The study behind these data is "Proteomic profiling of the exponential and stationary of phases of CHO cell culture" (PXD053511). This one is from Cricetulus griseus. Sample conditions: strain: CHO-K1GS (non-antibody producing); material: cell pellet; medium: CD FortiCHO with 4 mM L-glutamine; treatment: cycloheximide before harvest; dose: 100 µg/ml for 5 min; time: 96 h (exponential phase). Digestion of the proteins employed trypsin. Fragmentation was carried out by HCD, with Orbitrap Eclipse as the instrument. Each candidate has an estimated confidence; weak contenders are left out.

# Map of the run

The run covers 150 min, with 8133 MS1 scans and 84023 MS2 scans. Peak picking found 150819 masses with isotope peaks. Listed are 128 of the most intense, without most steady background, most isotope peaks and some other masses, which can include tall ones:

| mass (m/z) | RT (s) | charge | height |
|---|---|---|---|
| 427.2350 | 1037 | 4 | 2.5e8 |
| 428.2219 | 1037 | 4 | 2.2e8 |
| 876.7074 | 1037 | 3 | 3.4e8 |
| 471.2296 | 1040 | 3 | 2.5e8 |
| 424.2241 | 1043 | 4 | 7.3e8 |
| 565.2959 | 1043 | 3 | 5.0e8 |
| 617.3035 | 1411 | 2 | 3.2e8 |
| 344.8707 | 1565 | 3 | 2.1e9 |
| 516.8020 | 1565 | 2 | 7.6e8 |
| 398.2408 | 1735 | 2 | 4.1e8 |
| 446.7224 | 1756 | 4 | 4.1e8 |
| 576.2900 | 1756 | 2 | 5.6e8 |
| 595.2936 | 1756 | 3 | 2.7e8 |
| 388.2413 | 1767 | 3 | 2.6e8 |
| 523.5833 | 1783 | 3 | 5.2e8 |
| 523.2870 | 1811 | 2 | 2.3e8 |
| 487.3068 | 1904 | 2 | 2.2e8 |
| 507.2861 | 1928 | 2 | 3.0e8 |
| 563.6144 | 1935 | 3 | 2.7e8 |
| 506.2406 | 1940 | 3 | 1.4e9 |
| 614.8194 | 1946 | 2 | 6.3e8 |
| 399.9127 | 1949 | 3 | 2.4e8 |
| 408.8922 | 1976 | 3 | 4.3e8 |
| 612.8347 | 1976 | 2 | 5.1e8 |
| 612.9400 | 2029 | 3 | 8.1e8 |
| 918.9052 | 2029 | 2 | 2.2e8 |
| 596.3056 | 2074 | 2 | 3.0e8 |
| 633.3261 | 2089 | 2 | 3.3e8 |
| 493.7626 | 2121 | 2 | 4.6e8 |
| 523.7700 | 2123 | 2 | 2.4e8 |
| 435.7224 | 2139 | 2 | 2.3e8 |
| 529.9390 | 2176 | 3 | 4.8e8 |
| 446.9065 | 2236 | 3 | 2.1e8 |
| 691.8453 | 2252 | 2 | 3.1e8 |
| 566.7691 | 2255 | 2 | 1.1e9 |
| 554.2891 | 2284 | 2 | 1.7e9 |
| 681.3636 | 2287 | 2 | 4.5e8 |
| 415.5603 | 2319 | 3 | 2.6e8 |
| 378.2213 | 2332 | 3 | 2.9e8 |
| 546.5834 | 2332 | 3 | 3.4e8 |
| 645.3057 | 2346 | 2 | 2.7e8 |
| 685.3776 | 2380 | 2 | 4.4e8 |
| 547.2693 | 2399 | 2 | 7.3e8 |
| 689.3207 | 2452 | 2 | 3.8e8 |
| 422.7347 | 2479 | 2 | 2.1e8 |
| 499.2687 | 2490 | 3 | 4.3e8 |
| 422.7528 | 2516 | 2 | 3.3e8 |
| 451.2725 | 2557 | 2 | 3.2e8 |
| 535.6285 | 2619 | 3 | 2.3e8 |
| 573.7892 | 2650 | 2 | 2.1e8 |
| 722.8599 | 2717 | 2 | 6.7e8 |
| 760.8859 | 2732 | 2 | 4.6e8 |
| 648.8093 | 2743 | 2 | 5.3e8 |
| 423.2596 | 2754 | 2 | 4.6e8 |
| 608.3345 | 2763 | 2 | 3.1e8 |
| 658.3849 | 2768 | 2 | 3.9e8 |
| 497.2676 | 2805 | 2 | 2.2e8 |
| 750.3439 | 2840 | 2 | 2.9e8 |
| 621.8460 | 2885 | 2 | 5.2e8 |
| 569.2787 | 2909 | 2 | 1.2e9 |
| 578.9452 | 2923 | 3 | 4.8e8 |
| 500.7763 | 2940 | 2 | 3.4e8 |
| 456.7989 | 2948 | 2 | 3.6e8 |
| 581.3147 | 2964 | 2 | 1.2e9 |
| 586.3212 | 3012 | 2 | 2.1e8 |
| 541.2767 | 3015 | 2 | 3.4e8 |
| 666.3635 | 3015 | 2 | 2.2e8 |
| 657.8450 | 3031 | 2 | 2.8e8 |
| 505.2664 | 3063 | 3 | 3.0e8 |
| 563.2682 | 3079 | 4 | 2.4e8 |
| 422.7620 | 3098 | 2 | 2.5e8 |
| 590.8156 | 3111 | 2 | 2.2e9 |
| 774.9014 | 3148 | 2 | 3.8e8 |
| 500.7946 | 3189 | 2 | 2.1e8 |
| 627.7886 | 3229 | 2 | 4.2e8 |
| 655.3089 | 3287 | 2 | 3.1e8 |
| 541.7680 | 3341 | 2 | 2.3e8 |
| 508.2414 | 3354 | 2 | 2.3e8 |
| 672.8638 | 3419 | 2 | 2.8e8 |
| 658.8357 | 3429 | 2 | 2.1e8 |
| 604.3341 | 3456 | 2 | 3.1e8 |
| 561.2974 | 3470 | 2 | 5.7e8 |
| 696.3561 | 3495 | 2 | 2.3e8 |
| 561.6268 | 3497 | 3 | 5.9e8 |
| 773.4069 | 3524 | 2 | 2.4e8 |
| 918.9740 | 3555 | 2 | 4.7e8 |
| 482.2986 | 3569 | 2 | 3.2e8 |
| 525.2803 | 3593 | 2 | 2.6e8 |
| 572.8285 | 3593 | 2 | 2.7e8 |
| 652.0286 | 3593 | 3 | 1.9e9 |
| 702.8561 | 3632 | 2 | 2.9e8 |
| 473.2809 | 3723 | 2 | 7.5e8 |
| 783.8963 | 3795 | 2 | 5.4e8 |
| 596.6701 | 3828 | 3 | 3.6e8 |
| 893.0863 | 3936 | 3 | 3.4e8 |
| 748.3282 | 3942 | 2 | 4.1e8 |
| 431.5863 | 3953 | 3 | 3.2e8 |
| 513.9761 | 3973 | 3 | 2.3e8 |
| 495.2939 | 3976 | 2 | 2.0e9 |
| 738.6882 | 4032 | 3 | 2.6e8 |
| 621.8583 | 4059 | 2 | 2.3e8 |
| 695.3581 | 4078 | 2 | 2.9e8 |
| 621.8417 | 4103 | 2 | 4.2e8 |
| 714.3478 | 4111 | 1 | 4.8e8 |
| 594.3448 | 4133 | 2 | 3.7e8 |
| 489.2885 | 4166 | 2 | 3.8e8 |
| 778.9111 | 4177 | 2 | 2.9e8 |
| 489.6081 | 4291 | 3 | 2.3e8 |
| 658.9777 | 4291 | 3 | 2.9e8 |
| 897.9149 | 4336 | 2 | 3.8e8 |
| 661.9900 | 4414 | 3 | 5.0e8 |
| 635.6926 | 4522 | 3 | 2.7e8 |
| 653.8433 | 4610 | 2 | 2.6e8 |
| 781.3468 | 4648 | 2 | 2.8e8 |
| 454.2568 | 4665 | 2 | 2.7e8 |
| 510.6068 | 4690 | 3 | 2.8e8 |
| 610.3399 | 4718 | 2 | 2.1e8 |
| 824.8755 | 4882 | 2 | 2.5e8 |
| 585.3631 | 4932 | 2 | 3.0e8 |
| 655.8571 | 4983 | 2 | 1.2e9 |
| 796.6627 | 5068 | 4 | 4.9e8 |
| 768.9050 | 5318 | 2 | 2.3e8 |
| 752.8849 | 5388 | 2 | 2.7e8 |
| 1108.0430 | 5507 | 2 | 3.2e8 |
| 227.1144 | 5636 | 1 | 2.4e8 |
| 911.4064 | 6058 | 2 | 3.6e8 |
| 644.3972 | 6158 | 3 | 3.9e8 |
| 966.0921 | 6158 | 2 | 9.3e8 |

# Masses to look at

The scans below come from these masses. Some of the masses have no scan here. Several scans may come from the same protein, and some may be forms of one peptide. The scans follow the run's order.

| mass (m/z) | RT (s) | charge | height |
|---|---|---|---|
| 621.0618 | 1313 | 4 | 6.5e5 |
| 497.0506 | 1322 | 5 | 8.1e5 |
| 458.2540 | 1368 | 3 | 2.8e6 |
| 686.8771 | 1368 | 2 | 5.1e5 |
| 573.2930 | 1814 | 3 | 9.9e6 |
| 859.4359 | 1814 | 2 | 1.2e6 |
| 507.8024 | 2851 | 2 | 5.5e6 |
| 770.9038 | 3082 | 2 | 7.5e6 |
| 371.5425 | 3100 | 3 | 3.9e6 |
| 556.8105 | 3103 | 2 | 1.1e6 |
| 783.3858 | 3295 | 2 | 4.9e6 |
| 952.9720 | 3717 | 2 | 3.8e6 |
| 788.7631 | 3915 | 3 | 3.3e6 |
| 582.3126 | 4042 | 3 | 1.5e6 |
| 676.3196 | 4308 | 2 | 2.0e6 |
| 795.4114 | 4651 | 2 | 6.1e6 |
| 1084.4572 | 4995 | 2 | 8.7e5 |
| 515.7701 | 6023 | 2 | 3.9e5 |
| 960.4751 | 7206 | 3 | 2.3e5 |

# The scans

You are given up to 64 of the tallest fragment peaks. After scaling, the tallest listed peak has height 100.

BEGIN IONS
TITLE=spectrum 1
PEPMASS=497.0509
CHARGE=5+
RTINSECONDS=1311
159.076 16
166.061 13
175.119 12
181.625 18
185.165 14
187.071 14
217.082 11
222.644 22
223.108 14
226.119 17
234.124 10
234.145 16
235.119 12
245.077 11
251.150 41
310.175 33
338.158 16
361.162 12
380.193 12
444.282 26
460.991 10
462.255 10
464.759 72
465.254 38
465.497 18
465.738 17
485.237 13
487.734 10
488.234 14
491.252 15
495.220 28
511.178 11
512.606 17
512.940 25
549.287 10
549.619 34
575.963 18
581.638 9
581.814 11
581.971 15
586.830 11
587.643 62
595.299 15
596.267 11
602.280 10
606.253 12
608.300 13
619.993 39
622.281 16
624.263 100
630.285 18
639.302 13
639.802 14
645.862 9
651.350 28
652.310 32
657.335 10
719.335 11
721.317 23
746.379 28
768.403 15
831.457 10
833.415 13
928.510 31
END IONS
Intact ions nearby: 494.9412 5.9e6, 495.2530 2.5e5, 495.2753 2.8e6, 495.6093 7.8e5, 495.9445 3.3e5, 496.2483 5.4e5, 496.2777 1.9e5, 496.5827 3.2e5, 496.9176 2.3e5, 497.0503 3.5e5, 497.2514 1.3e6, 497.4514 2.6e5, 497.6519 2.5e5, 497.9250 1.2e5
Peak assignments:
234.145  y(2)+ +SK
444.282  y(4)+ +PL
222.644  y(4)++
831.457  y(8)+
928.510  y(9)+ +P
464.759  y(9)++
310.175  y(9)+++
581.814  y(11)++ +PH
645.862  y(12)++ +K
768.403  y(14)++ +NM
512.606  y(14)+++
587.643  y(16)+++ +PQ
619.993  y(17)+++ +P
251.150  b(2)+ +LH
380.193  b(3)+ +E
495.220  b(4)+ +D
624.263  b(5)+ +E
721.317  b(6)+ +P
361.162  b(6)++
606.253  b(5)-H2O+
596.267  a(5)+
217.082  internal ED-CO
226.119  internal PQ
235.119  internal PH
245.077  internal ED
485.237  internal PGSDK
511.178  internal HEDE
512.940  y(14)+++ iso1
Leading candidate: LHEDEPPQNMKPHPGSDKPLSK [secure, 99%]
Protein: Eukaryotic translation initiation factor 2A (Eif2a, A0A8C2MH21)

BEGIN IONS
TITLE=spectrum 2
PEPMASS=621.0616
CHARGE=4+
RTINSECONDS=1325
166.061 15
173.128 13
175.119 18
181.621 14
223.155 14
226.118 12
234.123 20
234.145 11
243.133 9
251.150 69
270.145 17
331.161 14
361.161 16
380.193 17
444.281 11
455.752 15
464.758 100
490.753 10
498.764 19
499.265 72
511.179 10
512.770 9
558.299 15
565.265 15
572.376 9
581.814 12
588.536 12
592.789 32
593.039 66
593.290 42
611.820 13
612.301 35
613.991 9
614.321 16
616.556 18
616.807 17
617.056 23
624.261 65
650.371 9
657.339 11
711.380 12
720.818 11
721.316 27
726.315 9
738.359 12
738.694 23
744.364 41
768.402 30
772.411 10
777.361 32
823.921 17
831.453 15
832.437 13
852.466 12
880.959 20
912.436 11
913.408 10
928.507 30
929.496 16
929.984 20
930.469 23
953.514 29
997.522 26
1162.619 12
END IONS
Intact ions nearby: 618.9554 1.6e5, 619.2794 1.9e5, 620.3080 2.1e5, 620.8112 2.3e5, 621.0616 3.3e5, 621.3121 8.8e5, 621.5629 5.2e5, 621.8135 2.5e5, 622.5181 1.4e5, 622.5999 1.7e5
Same neutral mass as scan 1, at another charge and at about the same time. Recurring here: that scan's b(6)++, y(2)+, y(4)+, y(8)+, y(9)+, y(9)++, y(11)++ and y(14)++.
Peak assignments:
234.145  y(2)+ +SK
444.281  y(4)+ +PL
572.376  y(5)+ +K
831.453  y(8)+ +GSD
928.507  y(9)+ +P
464.758  y(9)++
1162.619  y(11)+ +PH
581.814  y(11)++
711.380  y(13)++ +MK
768.402  y(14)++ +N
832.437  y(15)++ +Q
880.959  y(16)++ +P
744.364  y(20)+++
592.789  y(21)++++ +H
251.150  b(2)+ +LH
380.193  b(3)+ +E
624.261  b(5)+ +DE
721.316  b(6)+ +P
361.161  b(6)++
777.361  b(13)++
455.752  y(9)-H2O++
823.921  y(15)-NH3++
223.155  a(2)+
616.556  precursor-H2O++++
616.807  precursor-NH3++++
226.118  internal PQ
331.161  internal SDK
511.179  internal HEDE
593.039  y(21)++++ iso1
593.290  y(21)++++ iso2
617.056  precursor-NH3++++ iso1
Leading candidate: LHEDEPPQNMKPHPGSDKPLSK [secure, 99%]
Protein: Eukaryotic translation initiation factor 2A (Eif2a, A0A8C2MH21)

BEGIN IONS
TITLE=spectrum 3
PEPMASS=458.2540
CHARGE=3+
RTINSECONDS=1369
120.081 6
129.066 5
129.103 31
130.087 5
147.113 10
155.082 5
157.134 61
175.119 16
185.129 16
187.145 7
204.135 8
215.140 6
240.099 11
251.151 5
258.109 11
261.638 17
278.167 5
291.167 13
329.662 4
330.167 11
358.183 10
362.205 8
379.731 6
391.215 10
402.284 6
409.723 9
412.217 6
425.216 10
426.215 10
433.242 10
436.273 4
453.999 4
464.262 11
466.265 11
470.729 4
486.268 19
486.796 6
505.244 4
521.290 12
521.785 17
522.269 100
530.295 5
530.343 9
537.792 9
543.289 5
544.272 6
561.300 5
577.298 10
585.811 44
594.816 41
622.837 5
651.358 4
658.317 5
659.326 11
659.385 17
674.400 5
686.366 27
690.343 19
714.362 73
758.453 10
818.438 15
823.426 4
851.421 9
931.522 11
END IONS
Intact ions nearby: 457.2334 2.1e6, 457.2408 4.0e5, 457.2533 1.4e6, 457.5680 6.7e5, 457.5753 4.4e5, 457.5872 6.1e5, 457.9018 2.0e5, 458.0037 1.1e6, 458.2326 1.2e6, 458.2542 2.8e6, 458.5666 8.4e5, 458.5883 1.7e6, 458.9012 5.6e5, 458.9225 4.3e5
Peak assignments:
147.113  y(1)+ +K
204.135  y(2)+ +G
291.167  y(3)+ +S
362.205  y(4)+ +A
433.242  y(5)+ +A
561.300  y(6)+ +Q
690.343  y(7)+ +E
818.438  y(8)+ +K
409.723  y(8)++
931.522  y(9)+ +L
466.265  y(9)++
530.295  y(10)++ +Q
594.816  y(11)++ +E
651.358  y(12)++ +I
185.129  b(2)+ +AI
129.103  y(1)-H2O+
130.087  y(1)-NH3+
543.289  y(6)-H2O+
544.272  y(6)-NH3+
521.290  y(10)-H2O++
521.785  y(10)-NH3++
585.811  y(11)-H2O++
157.134  a(2)+
Leading candidate: AIEQLKEQAASGK [secure, 99%]
Protein: Eukaryotic translation initiation factor 2A (Eif2a, A0A8C2MH21)
Further peaks fit a co-eluting peptide: RIESPMHPYSR, 3+, precursor 458.23. Ions: y(1)+ 175.119, y(3)+ 425.216, b(4)+ 486.268, y(4)+ 522.269, y(5)+ 659.326, b(6)+ 714.362, b(7)+ 851.421

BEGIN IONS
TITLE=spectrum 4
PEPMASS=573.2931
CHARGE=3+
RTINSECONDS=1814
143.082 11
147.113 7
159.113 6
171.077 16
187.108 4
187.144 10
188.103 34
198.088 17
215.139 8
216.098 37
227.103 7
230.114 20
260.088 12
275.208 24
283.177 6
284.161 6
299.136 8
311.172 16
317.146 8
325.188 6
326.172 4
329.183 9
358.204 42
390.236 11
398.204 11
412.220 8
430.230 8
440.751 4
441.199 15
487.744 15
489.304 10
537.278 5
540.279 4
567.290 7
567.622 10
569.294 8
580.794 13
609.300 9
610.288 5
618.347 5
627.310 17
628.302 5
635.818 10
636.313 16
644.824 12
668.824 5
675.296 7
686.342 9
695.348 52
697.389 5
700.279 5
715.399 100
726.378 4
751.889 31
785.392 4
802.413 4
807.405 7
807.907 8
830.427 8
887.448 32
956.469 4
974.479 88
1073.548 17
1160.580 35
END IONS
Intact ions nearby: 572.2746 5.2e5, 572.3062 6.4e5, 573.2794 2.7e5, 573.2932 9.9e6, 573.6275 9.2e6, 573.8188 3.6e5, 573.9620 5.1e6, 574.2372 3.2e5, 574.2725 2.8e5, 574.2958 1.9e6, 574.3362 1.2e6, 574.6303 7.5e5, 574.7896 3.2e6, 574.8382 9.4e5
Peak assignments:
147.113  y(1)+ +K
275.208  y(2)+ +K
390.236  y(3)+ +D
489.304  y(4)+ +V
618.347  y(5)+ +E
715.399  y(6)+ +P
358.204  y(6)++
830.427  y(7)+ +D
887.448  y(8)+ +G
974.479  y(9)+ +S
487.744  y(9)++
1073.548  y(10)+ +V
537.278  y(10)++
1160.580  y(11)+ +S
580.794  y(11)++
644.824  y(12)++ +Q
695.348  y(13)++ +T
751.889  y(14)++ +I
802.413  y(15)++ +T
216.098  b(2)+ +NT
329.183  b(3)+ +I
430.230  b(4)+ +T
187.108  y(3)-NH3++
697.389  y(6)-H2O+
956.469  y(9)-H2O+
635.818  y(12)-H2O++
636.313  y(12)-NH3++
686.342  y(13)-H2O++
198.088  b(2)-H2O+
311.172  b(3)-H2O+
412.220  b(4)-H2O+
540.279  b(5)-H2O+
627.310  b(6)-H2O+
726.378  b(7)-H2O+
188.103  a(2)+
567.290  precursor-H2O+++
567.622  precursor-NH3+++
187.144  internal TI-CO
215.139  internal TI
227.103  internal PE
230.114  internal TQ
260.088  internal SGD
299.136  internal TQS-H2O
317.146  internal TQS
326.172  internal PEV
441.199  internal DPEV
569.294  internal PEVDK
Leading candidate: NTITQSVSGDPEVDKK [secure, 99%]
Protein: Eukaryotic translation initiation factor 2A (Eif2a, A0A8C2MH21)

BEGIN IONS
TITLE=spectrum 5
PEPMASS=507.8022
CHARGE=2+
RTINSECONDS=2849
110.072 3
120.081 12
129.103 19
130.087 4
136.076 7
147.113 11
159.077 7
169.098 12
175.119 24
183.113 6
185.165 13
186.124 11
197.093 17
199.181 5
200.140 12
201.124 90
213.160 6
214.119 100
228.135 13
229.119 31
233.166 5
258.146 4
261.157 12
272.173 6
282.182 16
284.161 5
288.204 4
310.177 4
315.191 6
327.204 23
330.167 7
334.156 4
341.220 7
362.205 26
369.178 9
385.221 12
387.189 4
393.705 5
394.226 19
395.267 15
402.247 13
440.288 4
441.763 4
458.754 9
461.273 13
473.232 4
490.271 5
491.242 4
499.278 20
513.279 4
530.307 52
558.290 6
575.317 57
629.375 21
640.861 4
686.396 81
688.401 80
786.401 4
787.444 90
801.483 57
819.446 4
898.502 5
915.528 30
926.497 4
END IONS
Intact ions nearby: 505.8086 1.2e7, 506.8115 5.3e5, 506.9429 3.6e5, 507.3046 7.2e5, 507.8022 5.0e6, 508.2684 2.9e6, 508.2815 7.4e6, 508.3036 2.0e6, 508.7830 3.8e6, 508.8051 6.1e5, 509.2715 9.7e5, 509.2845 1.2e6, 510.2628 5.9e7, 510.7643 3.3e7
Peak assignments:
147.113  y(1)+ +K
261.157  y(2)+ +N
362.205  y(3)+ +T
461.273  y(4)+ +V
575.317  y(5)+ +N
688.401  y(6)+ +L
801.483  y(7)+ +I
915.528  y(8)+ +N
214.119  b(2)+ +VN
327.204  b(3)+ +I
440.288  b(4)+ +L
129.103  y(1)-H2O+
130.087  y(1)-NH3+
558.290  y(5)-NH3+
898.502  y(8)-NH3+
197.093  b(2)-NH3+
310.177  b(3)-NH3+
186.124  a(2)+
183.113  internal VT-H2O
200.140  internal NI-CO
201.124  internal VT
228.135  internal NI
341.220  internal NIL
Leading candidate: VNILNVTNK [secure, 99%]
Protein: Eukaryotic translation initiation factor 2A (Eif2a, A0A8C2MH21)
Further peaks fit a co-eluting peptide: DLTGVQNLR, 2+, precursor 508.28. Ions: y(1)+ 175.119, b(2)+ 229.119, y(2)+ 288.204, b(3)+ 330.167, b(4)+ 387.189, y(3)+ 402.247, y(4)+ 530.307, y(5)+ 629.375, y(6)+ 686.396, y(7)+ 787.444

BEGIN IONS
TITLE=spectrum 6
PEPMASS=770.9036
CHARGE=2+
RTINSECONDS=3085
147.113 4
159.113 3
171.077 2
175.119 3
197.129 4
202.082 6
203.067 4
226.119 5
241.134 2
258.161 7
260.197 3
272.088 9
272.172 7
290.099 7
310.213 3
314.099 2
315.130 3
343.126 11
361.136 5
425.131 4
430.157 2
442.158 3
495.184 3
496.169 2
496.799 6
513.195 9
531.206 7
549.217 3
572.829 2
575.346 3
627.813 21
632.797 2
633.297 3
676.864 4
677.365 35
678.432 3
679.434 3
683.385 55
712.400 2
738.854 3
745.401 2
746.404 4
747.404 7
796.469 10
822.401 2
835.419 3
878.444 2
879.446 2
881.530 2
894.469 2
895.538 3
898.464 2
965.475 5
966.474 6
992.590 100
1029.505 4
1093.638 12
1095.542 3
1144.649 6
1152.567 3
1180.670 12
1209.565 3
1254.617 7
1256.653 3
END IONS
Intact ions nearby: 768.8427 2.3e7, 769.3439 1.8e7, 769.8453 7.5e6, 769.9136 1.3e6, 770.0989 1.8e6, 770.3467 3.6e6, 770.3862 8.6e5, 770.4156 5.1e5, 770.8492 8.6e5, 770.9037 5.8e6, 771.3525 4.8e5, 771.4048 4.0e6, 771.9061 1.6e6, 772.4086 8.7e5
Peak assignments:
175.119  y(1)+ +R
272.172  y(2)+ +P
683.385  y(6)+
796.469  y(7)+ +I
895.538  y(8)+ +V
992.590  y(9)+ +P
496.799  y(9)++
1093.638  y(10)+ +T
1180.670  y(11)+ +S
203.067  b(2)+ +SD
290.099  b(3)+ +S
361.136  b(4)+ +A
549.217  b(6)+ +ST
272.088  b(3)-H2O+
343.126  b(4)-H2O+
430.157  b(5)-H2O+
531.206  b(6)-H2O+
197.129  internal PV
226.119  internal PQ
310.213  internal PVI
Leading candidate: SDSASTPVIPQSVPR [secure, 99%]
Protein: Eukaryotic translation initiation factor 2A (Eif2a, A0A8C2MH21)
Further peaks fit a co-eluting peptide: SVGGSGGGSFGDSLVTR, 2+, precursor 770.38. Ions: y(7)+ 747.404, y(8)+ 894.469, y(11)+ 1095.542, y(12)+ 1152.567

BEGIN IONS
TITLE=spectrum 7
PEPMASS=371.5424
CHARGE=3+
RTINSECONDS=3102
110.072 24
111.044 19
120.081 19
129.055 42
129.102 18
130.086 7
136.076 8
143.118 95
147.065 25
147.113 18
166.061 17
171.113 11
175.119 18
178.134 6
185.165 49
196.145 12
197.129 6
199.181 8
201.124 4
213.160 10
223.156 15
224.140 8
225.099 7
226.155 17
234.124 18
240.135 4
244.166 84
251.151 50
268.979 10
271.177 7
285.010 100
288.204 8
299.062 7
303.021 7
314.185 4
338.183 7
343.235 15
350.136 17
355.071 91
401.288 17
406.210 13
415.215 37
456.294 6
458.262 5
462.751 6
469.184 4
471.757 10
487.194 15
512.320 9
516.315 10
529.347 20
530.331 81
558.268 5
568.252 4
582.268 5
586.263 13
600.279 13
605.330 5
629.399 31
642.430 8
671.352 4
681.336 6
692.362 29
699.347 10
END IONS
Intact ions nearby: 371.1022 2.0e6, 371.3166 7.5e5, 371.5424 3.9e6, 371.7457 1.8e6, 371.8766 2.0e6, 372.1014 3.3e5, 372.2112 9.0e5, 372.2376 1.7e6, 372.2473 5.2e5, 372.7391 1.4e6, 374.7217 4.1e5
Peak assignments:
147.113  y(1)+ +K
244.166  y(2)+ +P
343.235  y(3)+ +V
458.262  y(4)+ +D
605.330  y(5)+ +F
692.362  y(6)+ +S
415.215  y(7)++ +H
471.757  y(8)++ +L
171.113  b(2)+ +GL
129.102  y(1)-H2O+
130.086  y(1)-NH3+
226.155  y(2)-H2O+
406.210  y(7)-H2O++
462.751  y(8)-H2O++
143.118  a(2)+
338.183  internal LHS
350.136  internal SFD
487.194  internal HSFD
110.072  immonium H
120.081  immonium F
Leading candidate: GLLHSFDVPK [secure, 99%]
Protein: Eukaryotic translation initiation factor 2A (Eif2a, A0A8C2MH21)

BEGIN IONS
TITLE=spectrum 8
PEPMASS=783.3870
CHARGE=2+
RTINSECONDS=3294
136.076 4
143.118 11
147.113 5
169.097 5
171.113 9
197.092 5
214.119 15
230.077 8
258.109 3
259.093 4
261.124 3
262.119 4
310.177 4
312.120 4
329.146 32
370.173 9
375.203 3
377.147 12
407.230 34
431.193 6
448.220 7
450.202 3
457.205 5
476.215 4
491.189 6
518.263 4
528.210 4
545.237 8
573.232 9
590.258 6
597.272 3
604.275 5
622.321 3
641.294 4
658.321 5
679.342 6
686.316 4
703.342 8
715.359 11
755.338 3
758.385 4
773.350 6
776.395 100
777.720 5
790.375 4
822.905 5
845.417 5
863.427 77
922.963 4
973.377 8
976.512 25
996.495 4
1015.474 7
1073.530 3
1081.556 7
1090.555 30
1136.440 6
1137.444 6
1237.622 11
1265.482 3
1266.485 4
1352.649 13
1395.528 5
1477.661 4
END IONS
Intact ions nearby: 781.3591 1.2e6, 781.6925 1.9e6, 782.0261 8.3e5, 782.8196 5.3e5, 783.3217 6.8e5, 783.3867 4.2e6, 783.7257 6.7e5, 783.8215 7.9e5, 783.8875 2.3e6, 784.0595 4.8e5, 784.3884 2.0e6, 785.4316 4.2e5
Peak assignments:
147.113  y(1)+ +K
310.177  y(2)+ +Y
407.230  y(3)+ +P
622.321  y(5)+ +SQ
679.342  y(6)+ +G
776.395  y(7)+ +P
863.427  y(8)+ +S
976.512  y(9)+ +L
1090.555  y(10)+ +N
1237.622  y(11)+ +F
1352.649  y(12)+ +D
214.119  b(2)+ +VN
329.146  b(3)+ +D
476.215  b(4)+ +F
590.258  b(5)+ +N
703.342  b(6)+ +L
790.375  b(7)+ +S
518.263  y(4)-NH3+
758.385  y(7)-H2O+
845.417  y(8)-H2O+
1073.530  y(10)-NH3+
197.092  b(2)-NH3+
312.120  b(3)-NH3+
573.232  b(5)-NH3+
686.316  b(6)-NH3+
773.350  b(7)-NH3+
448.220  a(4)+
230.077  internal ND
261.124  internal PY
262.119  internal FN
370.173  internal PGSQ
375.203  internal FNL
377.147  internal NDF
491.189  internal NDFN
136.076  immonium Y
Leading candidate: VNDFNLSPGSQPYK [secure, 99%]
Protein: Eukaryotic translation initiation factor 2A (Eif2a, A0A8C2MH21)

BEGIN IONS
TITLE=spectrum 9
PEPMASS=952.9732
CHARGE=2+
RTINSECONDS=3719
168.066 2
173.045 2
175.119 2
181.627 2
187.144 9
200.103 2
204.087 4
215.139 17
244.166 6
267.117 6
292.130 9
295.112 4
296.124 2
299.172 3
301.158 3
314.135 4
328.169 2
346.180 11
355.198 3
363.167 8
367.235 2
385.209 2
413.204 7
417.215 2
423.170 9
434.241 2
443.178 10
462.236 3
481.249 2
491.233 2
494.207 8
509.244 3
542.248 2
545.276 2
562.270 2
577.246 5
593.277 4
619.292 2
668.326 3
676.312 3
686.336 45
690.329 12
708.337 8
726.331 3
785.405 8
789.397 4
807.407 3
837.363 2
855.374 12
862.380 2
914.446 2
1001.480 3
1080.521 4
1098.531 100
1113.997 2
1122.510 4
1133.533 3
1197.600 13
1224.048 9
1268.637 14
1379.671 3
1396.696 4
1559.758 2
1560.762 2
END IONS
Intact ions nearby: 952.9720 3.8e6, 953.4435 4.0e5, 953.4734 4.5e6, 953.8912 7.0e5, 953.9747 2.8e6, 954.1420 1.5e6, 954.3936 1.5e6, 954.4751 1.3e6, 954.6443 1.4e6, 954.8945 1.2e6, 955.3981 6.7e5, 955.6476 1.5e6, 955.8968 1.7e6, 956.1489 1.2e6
Peak assignments:
244.166  y(2)+ +PK
686.336  y(6)+
785.405  y(7)+ +V
914.446  y(8)+ +E
1001.480  y(9)+ +S
1098.531  y(10)+ +P
1197.600  y(11)+ +V
1268.637  y(12)+ +A
1396.696  y(13)+ +Q
1559.758  y(14)+ +Y
215.139  b(2)+ +TI
346.180  b(3)+ +M
509.244  b(4)+ +Y
708.337  b(6)+ +QA
807.407  b(7)+ +V
355.198  y(3)-H2O+
668.326  y(6)-H2O+
1080.521  y(10)-H2O+
1379.671  y(13)-NH3+
328.169  b(3)-H2O+
491.233  b(4)-H2O+
619.292  b(5)-H2O+
690.329  b(6)-H2O+
789.397  b(7)-H2O+
187.144  a(2)+
481.249  a(4)+
200.103  internal QA
267.117  internal MY-CO
292.130  internal YQ
295.112  internal MY
296.124  internal PSE-H2O
299.172  internal QAV
314.135  internal PSE
363.167  internal YQA
413.204  internal VPSE
423.170  internal MYQ
443.178  internal PSEE
462.236  internal YQAV
494.207  internal MYQA
1560.762  y(14)+ iso1
Leading candidate: TIMYQAVPSEVPSEEPK [secure, 99%]
Protein: Eukaryotic translation initiation factor 2A (Eif2a, A0A8C2MH21)

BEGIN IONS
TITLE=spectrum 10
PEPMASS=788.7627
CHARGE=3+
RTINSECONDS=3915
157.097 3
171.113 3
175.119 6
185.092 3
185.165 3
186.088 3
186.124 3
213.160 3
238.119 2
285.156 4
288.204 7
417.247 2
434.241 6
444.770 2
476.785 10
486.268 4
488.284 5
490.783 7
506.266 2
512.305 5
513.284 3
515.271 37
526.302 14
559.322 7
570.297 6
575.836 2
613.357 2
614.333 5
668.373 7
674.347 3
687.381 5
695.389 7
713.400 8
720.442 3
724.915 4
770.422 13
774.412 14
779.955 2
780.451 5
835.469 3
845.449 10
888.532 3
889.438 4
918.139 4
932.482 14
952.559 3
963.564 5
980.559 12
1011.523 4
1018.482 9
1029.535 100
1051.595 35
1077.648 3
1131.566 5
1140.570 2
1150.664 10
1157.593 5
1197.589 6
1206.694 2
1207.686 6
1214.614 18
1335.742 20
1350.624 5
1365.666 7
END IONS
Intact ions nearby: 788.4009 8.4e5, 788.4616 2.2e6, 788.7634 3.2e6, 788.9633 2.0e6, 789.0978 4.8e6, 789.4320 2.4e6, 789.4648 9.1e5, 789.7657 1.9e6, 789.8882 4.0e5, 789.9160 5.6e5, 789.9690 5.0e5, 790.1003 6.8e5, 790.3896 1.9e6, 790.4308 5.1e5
Peak assignments:
175.119  y(1)+ +R
288.204  y(2)+ +L
417.247  y(3)+ +E
488.284  y(4)+ +A
559.322  y(5)+ +A
687.381  y(6)+ +Q
774.412  y(7)+ +S
845.449  y(8)+ +A
932.482  y(9)+ +S
1029.535  y(10)+ +P
515.271  y(10)++
1157.593  y(11)+ +Q
1214.614  y(12)+ +G
513.284  b(4)+
614.333  b(5)+ +T
713.400  b(6)+ +V
770.422  b(7)+ +G
434.241  b(8)++ +P
980.559  b(9)+ +I
490.783  b(9)++
1051.595  b(10)+ +A
526.302  b(10)++
1150.664  b(11)+ +V
575.836  b(11)++
1207.686  b(12)+ +G
1335.742  b(13)+ +Q
668.373  b(13)++
1011.523  y(10)-H2O+
506.266  y(10)-H2O++
1140.570  y(11)-NH3+
570.297  y(11)-H2O++
1197.589  y(12)-NH3+
695.389  b(6)-H2O+
952.559  a(9)+
157.097  internal VG
171.113  internal AV
185.092  internal PS
185.165  internal VI-CO
186.088  internal GQ
213.160  internal VI
285.156  internal VGQ
Leading candidate: YVIHTVGPIAVGQPSASQAAELR [secure, 99%]
Protein: ADP-ribose glycohydrolase MACROD1 isoform X3 (Macrod1, A0A9J7JJY7)
Further peaks fit a co-eluting peptide: KIEEIKDFLLTAR, 2+, precursor 788.46. Ions: b(5)+ 613.357, y(6)+ 720.442, y(7)+ 835.469, y(8)+ 963.564

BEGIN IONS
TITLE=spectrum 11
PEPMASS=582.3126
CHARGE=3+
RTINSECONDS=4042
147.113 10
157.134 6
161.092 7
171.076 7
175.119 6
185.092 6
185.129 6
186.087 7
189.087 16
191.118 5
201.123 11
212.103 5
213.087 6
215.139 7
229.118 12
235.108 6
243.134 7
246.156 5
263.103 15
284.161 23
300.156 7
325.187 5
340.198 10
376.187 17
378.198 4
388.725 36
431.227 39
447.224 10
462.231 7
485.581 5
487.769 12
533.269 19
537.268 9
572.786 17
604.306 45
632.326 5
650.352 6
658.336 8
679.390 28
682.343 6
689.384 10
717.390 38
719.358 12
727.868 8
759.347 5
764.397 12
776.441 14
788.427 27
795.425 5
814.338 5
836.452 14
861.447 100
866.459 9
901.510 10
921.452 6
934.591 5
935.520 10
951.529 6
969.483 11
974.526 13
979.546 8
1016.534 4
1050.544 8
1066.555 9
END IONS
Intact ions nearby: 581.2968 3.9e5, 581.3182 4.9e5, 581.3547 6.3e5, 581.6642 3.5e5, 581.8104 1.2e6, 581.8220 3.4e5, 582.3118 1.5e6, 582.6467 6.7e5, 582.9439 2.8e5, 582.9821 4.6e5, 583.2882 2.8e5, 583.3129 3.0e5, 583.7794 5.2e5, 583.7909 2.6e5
Peak assignments:
175.119  y(1)+ +R
679.390  y(7)+
340.198  y(7)++
776.441  y(8)+ +P
388.725  y(8)++
658.336  b(5)+
378.198  b(6)++ +P
969.483  b(8)+ +VD
836.452  b(7)-H2O+
Leading candidate: LPHYFPVDPPGPVGPR [probable, 90%]
Protein: ADP-ribose glycohydrolase MACROD1 isoform X3 (Macrod1, A0A9J7JJY7)
Further peaks fit a co-eluting peptide: FDLALAASEAR, 2+, precursor 582.31. Ions: y(2)+ 246.156, b(2)+ 263.103, b(3)+ 376.187, b(4)+ 447.224, y(4)+ 462.231, y(5)+ 533.269, y(6)+ 604.306, y(7)+ 717.390, y(8)+ 788.427, y(9)+ 901.510, y(10)+ 1016.534

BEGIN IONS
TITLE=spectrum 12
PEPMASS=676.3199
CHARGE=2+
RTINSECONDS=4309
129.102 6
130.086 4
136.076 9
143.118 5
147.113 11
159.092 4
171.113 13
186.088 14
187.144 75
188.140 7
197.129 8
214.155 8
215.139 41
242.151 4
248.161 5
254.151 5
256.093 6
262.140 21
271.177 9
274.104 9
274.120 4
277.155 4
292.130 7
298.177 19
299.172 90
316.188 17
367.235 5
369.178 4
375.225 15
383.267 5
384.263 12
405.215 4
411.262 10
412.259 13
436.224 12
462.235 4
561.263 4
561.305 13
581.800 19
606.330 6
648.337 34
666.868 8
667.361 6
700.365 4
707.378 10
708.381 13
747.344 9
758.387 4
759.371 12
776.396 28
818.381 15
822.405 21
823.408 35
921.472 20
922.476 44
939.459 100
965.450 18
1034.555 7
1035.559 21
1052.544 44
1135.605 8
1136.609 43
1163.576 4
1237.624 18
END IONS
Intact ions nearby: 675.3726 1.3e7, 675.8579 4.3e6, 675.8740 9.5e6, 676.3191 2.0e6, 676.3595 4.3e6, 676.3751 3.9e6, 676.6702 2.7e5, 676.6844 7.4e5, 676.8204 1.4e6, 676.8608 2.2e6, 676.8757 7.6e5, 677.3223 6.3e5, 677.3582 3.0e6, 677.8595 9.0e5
Peak assignments:
147.113  y(1)+ +K
561.263  y(5)+
747.344  y(6)+ +W
818.381  y(7)+ +A
965.450  y(8)+ +F
274.104  b(3)+ +DGT
129.102  y(1)-H2O+
130.086  y(1)-NH3+
256.093  b(3)-H2O+
369.178  b(4)-H2O+
159.092  immonium W
Leading candidate: DGTLFAWNNGEK [probable, 90%]
Protein: Eukaryotic translation initiation factor 2A (Eif2a, A0A8C2MH21)
Further peaks fit a co-eluting peptide: TLTIVDTGIGMTK, 2+, precursor 675.37. Ions: b(2)+ 215.139, y(2)+ 248.161, b(3)+ 316.188, y(4)+ 436.224, y(6)+ 606.330, y(7)+ 707.378, y(8)+ 822.405, y(9)+ 921.472, y(10)+ 1034.555, y(11)+ 1135.605

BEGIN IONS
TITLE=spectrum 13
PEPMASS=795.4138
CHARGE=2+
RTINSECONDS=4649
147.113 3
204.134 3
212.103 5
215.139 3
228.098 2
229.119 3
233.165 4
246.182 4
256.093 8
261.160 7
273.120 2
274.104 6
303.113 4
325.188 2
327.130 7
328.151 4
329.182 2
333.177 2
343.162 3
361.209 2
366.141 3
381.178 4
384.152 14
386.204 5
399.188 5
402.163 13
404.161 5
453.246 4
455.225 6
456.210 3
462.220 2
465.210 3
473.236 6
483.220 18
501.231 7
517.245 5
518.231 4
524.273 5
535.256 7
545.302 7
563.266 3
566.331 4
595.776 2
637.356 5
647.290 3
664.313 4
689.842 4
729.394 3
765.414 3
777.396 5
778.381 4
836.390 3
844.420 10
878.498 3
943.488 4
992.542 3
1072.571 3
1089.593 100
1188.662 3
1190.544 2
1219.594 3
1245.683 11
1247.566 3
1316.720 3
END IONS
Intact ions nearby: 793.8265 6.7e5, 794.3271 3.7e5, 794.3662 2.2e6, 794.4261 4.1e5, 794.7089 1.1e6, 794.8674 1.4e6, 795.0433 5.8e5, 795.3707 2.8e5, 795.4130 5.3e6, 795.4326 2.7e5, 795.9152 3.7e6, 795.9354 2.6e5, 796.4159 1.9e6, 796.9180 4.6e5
Peak assignments:
147.113  y(1)+ +K
246.182  y(2)+ +V
361.209  y(3)+ +D
524.273  y(4)+ +Y
637.356  y(5)+ +L
765.414  y(6)+ +Q
878.498  y(7)+ +L
992.542  y(8)+ +N
1089.593  y(9)+ +P
545.302  y(9)++
1188.662  y(10)+ +V
1245.683  y(11)+ +G
1316.720  y(12)+ +A
274.104  b(3)+ +DGT
402.163  b(5)+ +AG
501.231  b(6)+ +V
1072.571  y(9)-NH3+
256.093  b(3)-H2O+
327.130  b(4)-H2O+
384.152  b(5)-H2O+
483.220  b(6)-H2O+
473.236  a(6)+
212.103  internal PN
325.188  internal PNL
329.182  internal TAGV
453.246  internal PNLQ
566.331  internal PNLQL
729.394  internal PNLQLY
Leading candidate: DGTAGVPNLQLYDVK [secure, 99%]
Protein: Eukaryotic translation initiation factor 2A (Eif2a, A0A8C2MH21)

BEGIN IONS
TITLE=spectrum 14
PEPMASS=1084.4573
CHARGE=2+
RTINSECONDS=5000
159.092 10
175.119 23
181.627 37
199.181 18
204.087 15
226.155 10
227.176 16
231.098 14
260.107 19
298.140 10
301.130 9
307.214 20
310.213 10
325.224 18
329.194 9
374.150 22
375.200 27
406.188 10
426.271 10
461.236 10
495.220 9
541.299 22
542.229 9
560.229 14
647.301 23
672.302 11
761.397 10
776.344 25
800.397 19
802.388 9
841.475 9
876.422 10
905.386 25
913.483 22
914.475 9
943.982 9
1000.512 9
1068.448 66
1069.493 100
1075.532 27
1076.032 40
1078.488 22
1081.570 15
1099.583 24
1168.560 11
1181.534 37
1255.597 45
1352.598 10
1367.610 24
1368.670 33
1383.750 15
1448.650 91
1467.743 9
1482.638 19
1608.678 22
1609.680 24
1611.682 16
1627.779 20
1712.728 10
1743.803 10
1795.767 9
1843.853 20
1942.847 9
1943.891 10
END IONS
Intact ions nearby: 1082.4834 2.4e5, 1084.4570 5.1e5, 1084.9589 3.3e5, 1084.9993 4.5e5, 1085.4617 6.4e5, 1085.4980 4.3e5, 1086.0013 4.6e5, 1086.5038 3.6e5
Peak assignments:
175.119  y(1)+ +R
406.188  y(3)+ +C[Carbamidomethyl]A
761.397  y(6)+ +EII
876.422  y(7)+ +D
1078.488  y(9)+ +SD
1448.650  y(12)+ +PSW
1608.678  y(13)+ +C[Carbamidomethyl]
260.107  b(2)+ +MQ
374.150  b(3)+ +N
560.229  b(4)+ +W
159.092  immonium W
1609.680  y(13)+ iso1
Leading candidate: MQNWC[Carbamidomethyl]PSWSDDEIIC[Carbamidomethyl]AR [secure, 99%]
Protein: Eukaryotic translation initiation factor 2A (Eif2a, A0A8C2MH21)
Further peaks fit a co-eluting peptide: LLTETEDWLYEEGEDQAK, 2+, precursor 1085.00. Ions: b(2)+ 227.176, y(4)+ 461.236, y(6)+ 647.301, y(7)+ 776.344, b(7)+ 802.388, y(8)+ 905.386, y(9)+ 1068.448, y(10)+ 1181.534, y(11)+ 1367.610, y(12)+ 1482.638, y(13)+ 1611.682, y(14)+ 1712.728

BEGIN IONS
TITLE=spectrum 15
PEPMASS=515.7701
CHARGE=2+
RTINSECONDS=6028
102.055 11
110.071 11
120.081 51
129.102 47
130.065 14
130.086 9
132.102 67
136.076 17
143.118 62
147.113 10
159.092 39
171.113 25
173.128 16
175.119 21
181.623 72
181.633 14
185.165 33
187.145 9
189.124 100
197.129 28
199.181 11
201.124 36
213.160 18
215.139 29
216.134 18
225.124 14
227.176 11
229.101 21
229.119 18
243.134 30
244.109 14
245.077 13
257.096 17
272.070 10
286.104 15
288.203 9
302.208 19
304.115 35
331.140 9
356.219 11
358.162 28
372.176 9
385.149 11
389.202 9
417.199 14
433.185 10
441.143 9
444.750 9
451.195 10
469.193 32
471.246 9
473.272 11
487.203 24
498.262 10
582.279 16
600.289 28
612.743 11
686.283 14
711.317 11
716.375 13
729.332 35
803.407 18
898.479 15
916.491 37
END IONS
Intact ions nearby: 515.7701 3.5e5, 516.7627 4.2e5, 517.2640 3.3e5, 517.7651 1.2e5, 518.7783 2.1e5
Peak assignments:
132.102  y(1)+ +I
189.124  y(2)+ +G
302.208  y(3)+ +L
243.134  b(2)+ +EL
372.176  b(3)+ +E
487.203  b(4)+ +D
600.289  b(5)+ +L
729.332  b(6)+ +E
171.113  y(2)-H2O+
225.124  b(2)-H2O+
469.193  b(4)-H2O+
582.279  b(5)-H2O+
711.317  b(6)-H2O+
102.055  a(1)+
215.139  a(2)+
356.219  internal LEL
358.162  internal LED
471.246  internal LEDL
Leading candidate: ELEDLELGI [favoured, 65%]; alternatively ELEDLELGL [outside chance, 30%]
Mass alone cannot separate the I and L versions.
Protein: Eukaryotic translation initiation factor 2A (Eif2a, A0A8C2MH21)

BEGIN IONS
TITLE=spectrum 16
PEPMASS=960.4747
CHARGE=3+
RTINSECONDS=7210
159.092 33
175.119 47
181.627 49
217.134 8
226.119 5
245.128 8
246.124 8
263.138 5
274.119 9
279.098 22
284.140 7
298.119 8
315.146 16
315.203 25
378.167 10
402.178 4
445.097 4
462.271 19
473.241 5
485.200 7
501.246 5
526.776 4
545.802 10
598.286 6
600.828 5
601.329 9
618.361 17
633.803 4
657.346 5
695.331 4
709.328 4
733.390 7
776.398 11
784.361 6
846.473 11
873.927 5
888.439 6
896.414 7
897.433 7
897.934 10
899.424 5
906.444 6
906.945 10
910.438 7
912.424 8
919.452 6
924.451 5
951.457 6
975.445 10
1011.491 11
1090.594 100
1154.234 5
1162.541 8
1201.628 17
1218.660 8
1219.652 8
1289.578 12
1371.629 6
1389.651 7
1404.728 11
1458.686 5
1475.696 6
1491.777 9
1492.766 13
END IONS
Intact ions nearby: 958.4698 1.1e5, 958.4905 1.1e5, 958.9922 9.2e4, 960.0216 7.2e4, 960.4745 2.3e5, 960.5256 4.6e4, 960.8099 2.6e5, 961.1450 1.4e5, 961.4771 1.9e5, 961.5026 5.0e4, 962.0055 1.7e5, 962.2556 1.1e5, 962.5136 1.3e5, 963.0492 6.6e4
Peak assignments:
315.203  y(3)+ +PAK
462.271  y(4)+ +F
618.361  y(6)+ +GV
733.390  y(7)+ +D
846.473  y(8)+ +L
1090.594  y(10)+ +PF
545.802  y(10)++
1218.660  y(11)+ +Q
1404.728  y(12)+ +W
1491.777  y(13)+ +S
279.098  b(2)+ +YD
378.167  b(3)+ +V
975.445  b(9)+
1289.578  b(11)+ +WQ
1475.696  b(13)+ +VS
601.329  y(6)-NH3+
1201.628  y(11)-NH3+
600.828  y(11)-H2O++
1371.629  b(12)-NH3+
217.134  internal PF-CO
226.119  internal QP
245.128  internal PF
246.124  internal SW-CO
274.119  internal SW
315.146  internal WQ
402.178  internal SWQ
473.241  internal PFLD
485.200  internal PSNGE
501.246  internal WQVS
598.286  internal PSNGEL
159.092  immonium W
Leading candidate: YDVPSNGELWQVSWQPFLDGVFPAK [secure, 99%]
Protein: Eukaryotic translation initiation factor 2A (Eif2a, A0A8C2MH21)

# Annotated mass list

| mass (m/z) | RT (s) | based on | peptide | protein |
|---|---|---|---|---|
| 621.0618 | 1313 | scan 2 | LHEDEPPQNMKPHPGSDKPLSK | Eif2a |
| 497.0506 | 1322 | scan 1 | LHEDEPPQNMKPHPGSDKPLSK | Eif2a |
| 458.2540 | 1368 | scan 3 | AIEQLKEQAASGK | Eif2a |
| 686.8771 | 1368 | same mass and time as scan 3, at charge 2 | AIEQLKEQAASGK | Eif2a |
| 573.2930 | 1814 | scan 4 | NTITQSVSGDPEVDKK | Eif2a |
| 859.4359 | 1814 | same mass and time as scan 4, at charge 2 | NTITQSVSGDPEVDKK | Eif2a |
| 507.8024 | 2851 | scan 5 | VNILNVTNK | Eif2a |
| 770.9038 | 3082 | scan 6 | SDSASTPVIPQSVPR | Eif2a |
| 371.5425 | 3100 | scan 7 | GLLHSFDVPK | Eif2a |
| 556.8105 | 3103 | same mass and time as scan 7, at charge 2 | GLLHSFDVPK | Eif2a |
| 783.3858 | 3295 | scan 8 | VNDFNLSPGSQPYK | Eif2a |
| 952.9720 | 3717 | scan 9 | TIMYQAVPSEVPSEEPK | Eif2a |
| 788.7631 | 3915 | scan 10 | YVIHTVGPIAVGQPSASQAAELR | Macrod1 |
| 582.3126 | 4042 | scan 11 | LPHYFPVDPPGPVGPR | Macrod1 |
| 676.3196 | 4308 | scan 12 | DGTLFAWNNGEK | Eif2a |
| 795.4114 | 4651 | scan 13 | DGTAGVPNLQLYDVK | Eif2a |
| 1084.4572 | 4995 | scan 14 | MQNWC[Carbamidomethyl]PSWSDDEIIC[Carbamidomethyl]AR | Eif2a |
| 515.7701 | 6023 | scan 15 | ELEDLELGI (I or L uncertain) | Eif2a |
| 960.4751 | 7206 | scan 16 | YDVPSNGELWQVSWQPFLDGVFPAK | Eif2a |

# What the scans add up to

- Scans 1, 2, 3, 4, 5, 6, 7, 8, 9, 12, 13, 14, 15 and 16: 13 peptides of Eukaryotic translation initiation factor 2A (Eif2a, A0A8C2MH21). These scans cover residues 57-87, 111-125, 138-154, 180-193, 410-451, 471-492, 513-543, 553-565 and 584-592 of its 592 residues.
- Scans 10 and 11: 2 peptides of ADP-ribose glycohydrolase MACROD1 isoform X3 (Macrod1, A0A9J7JJY7). These scans cover residues 220-242 and 316-331 of its 334 residues.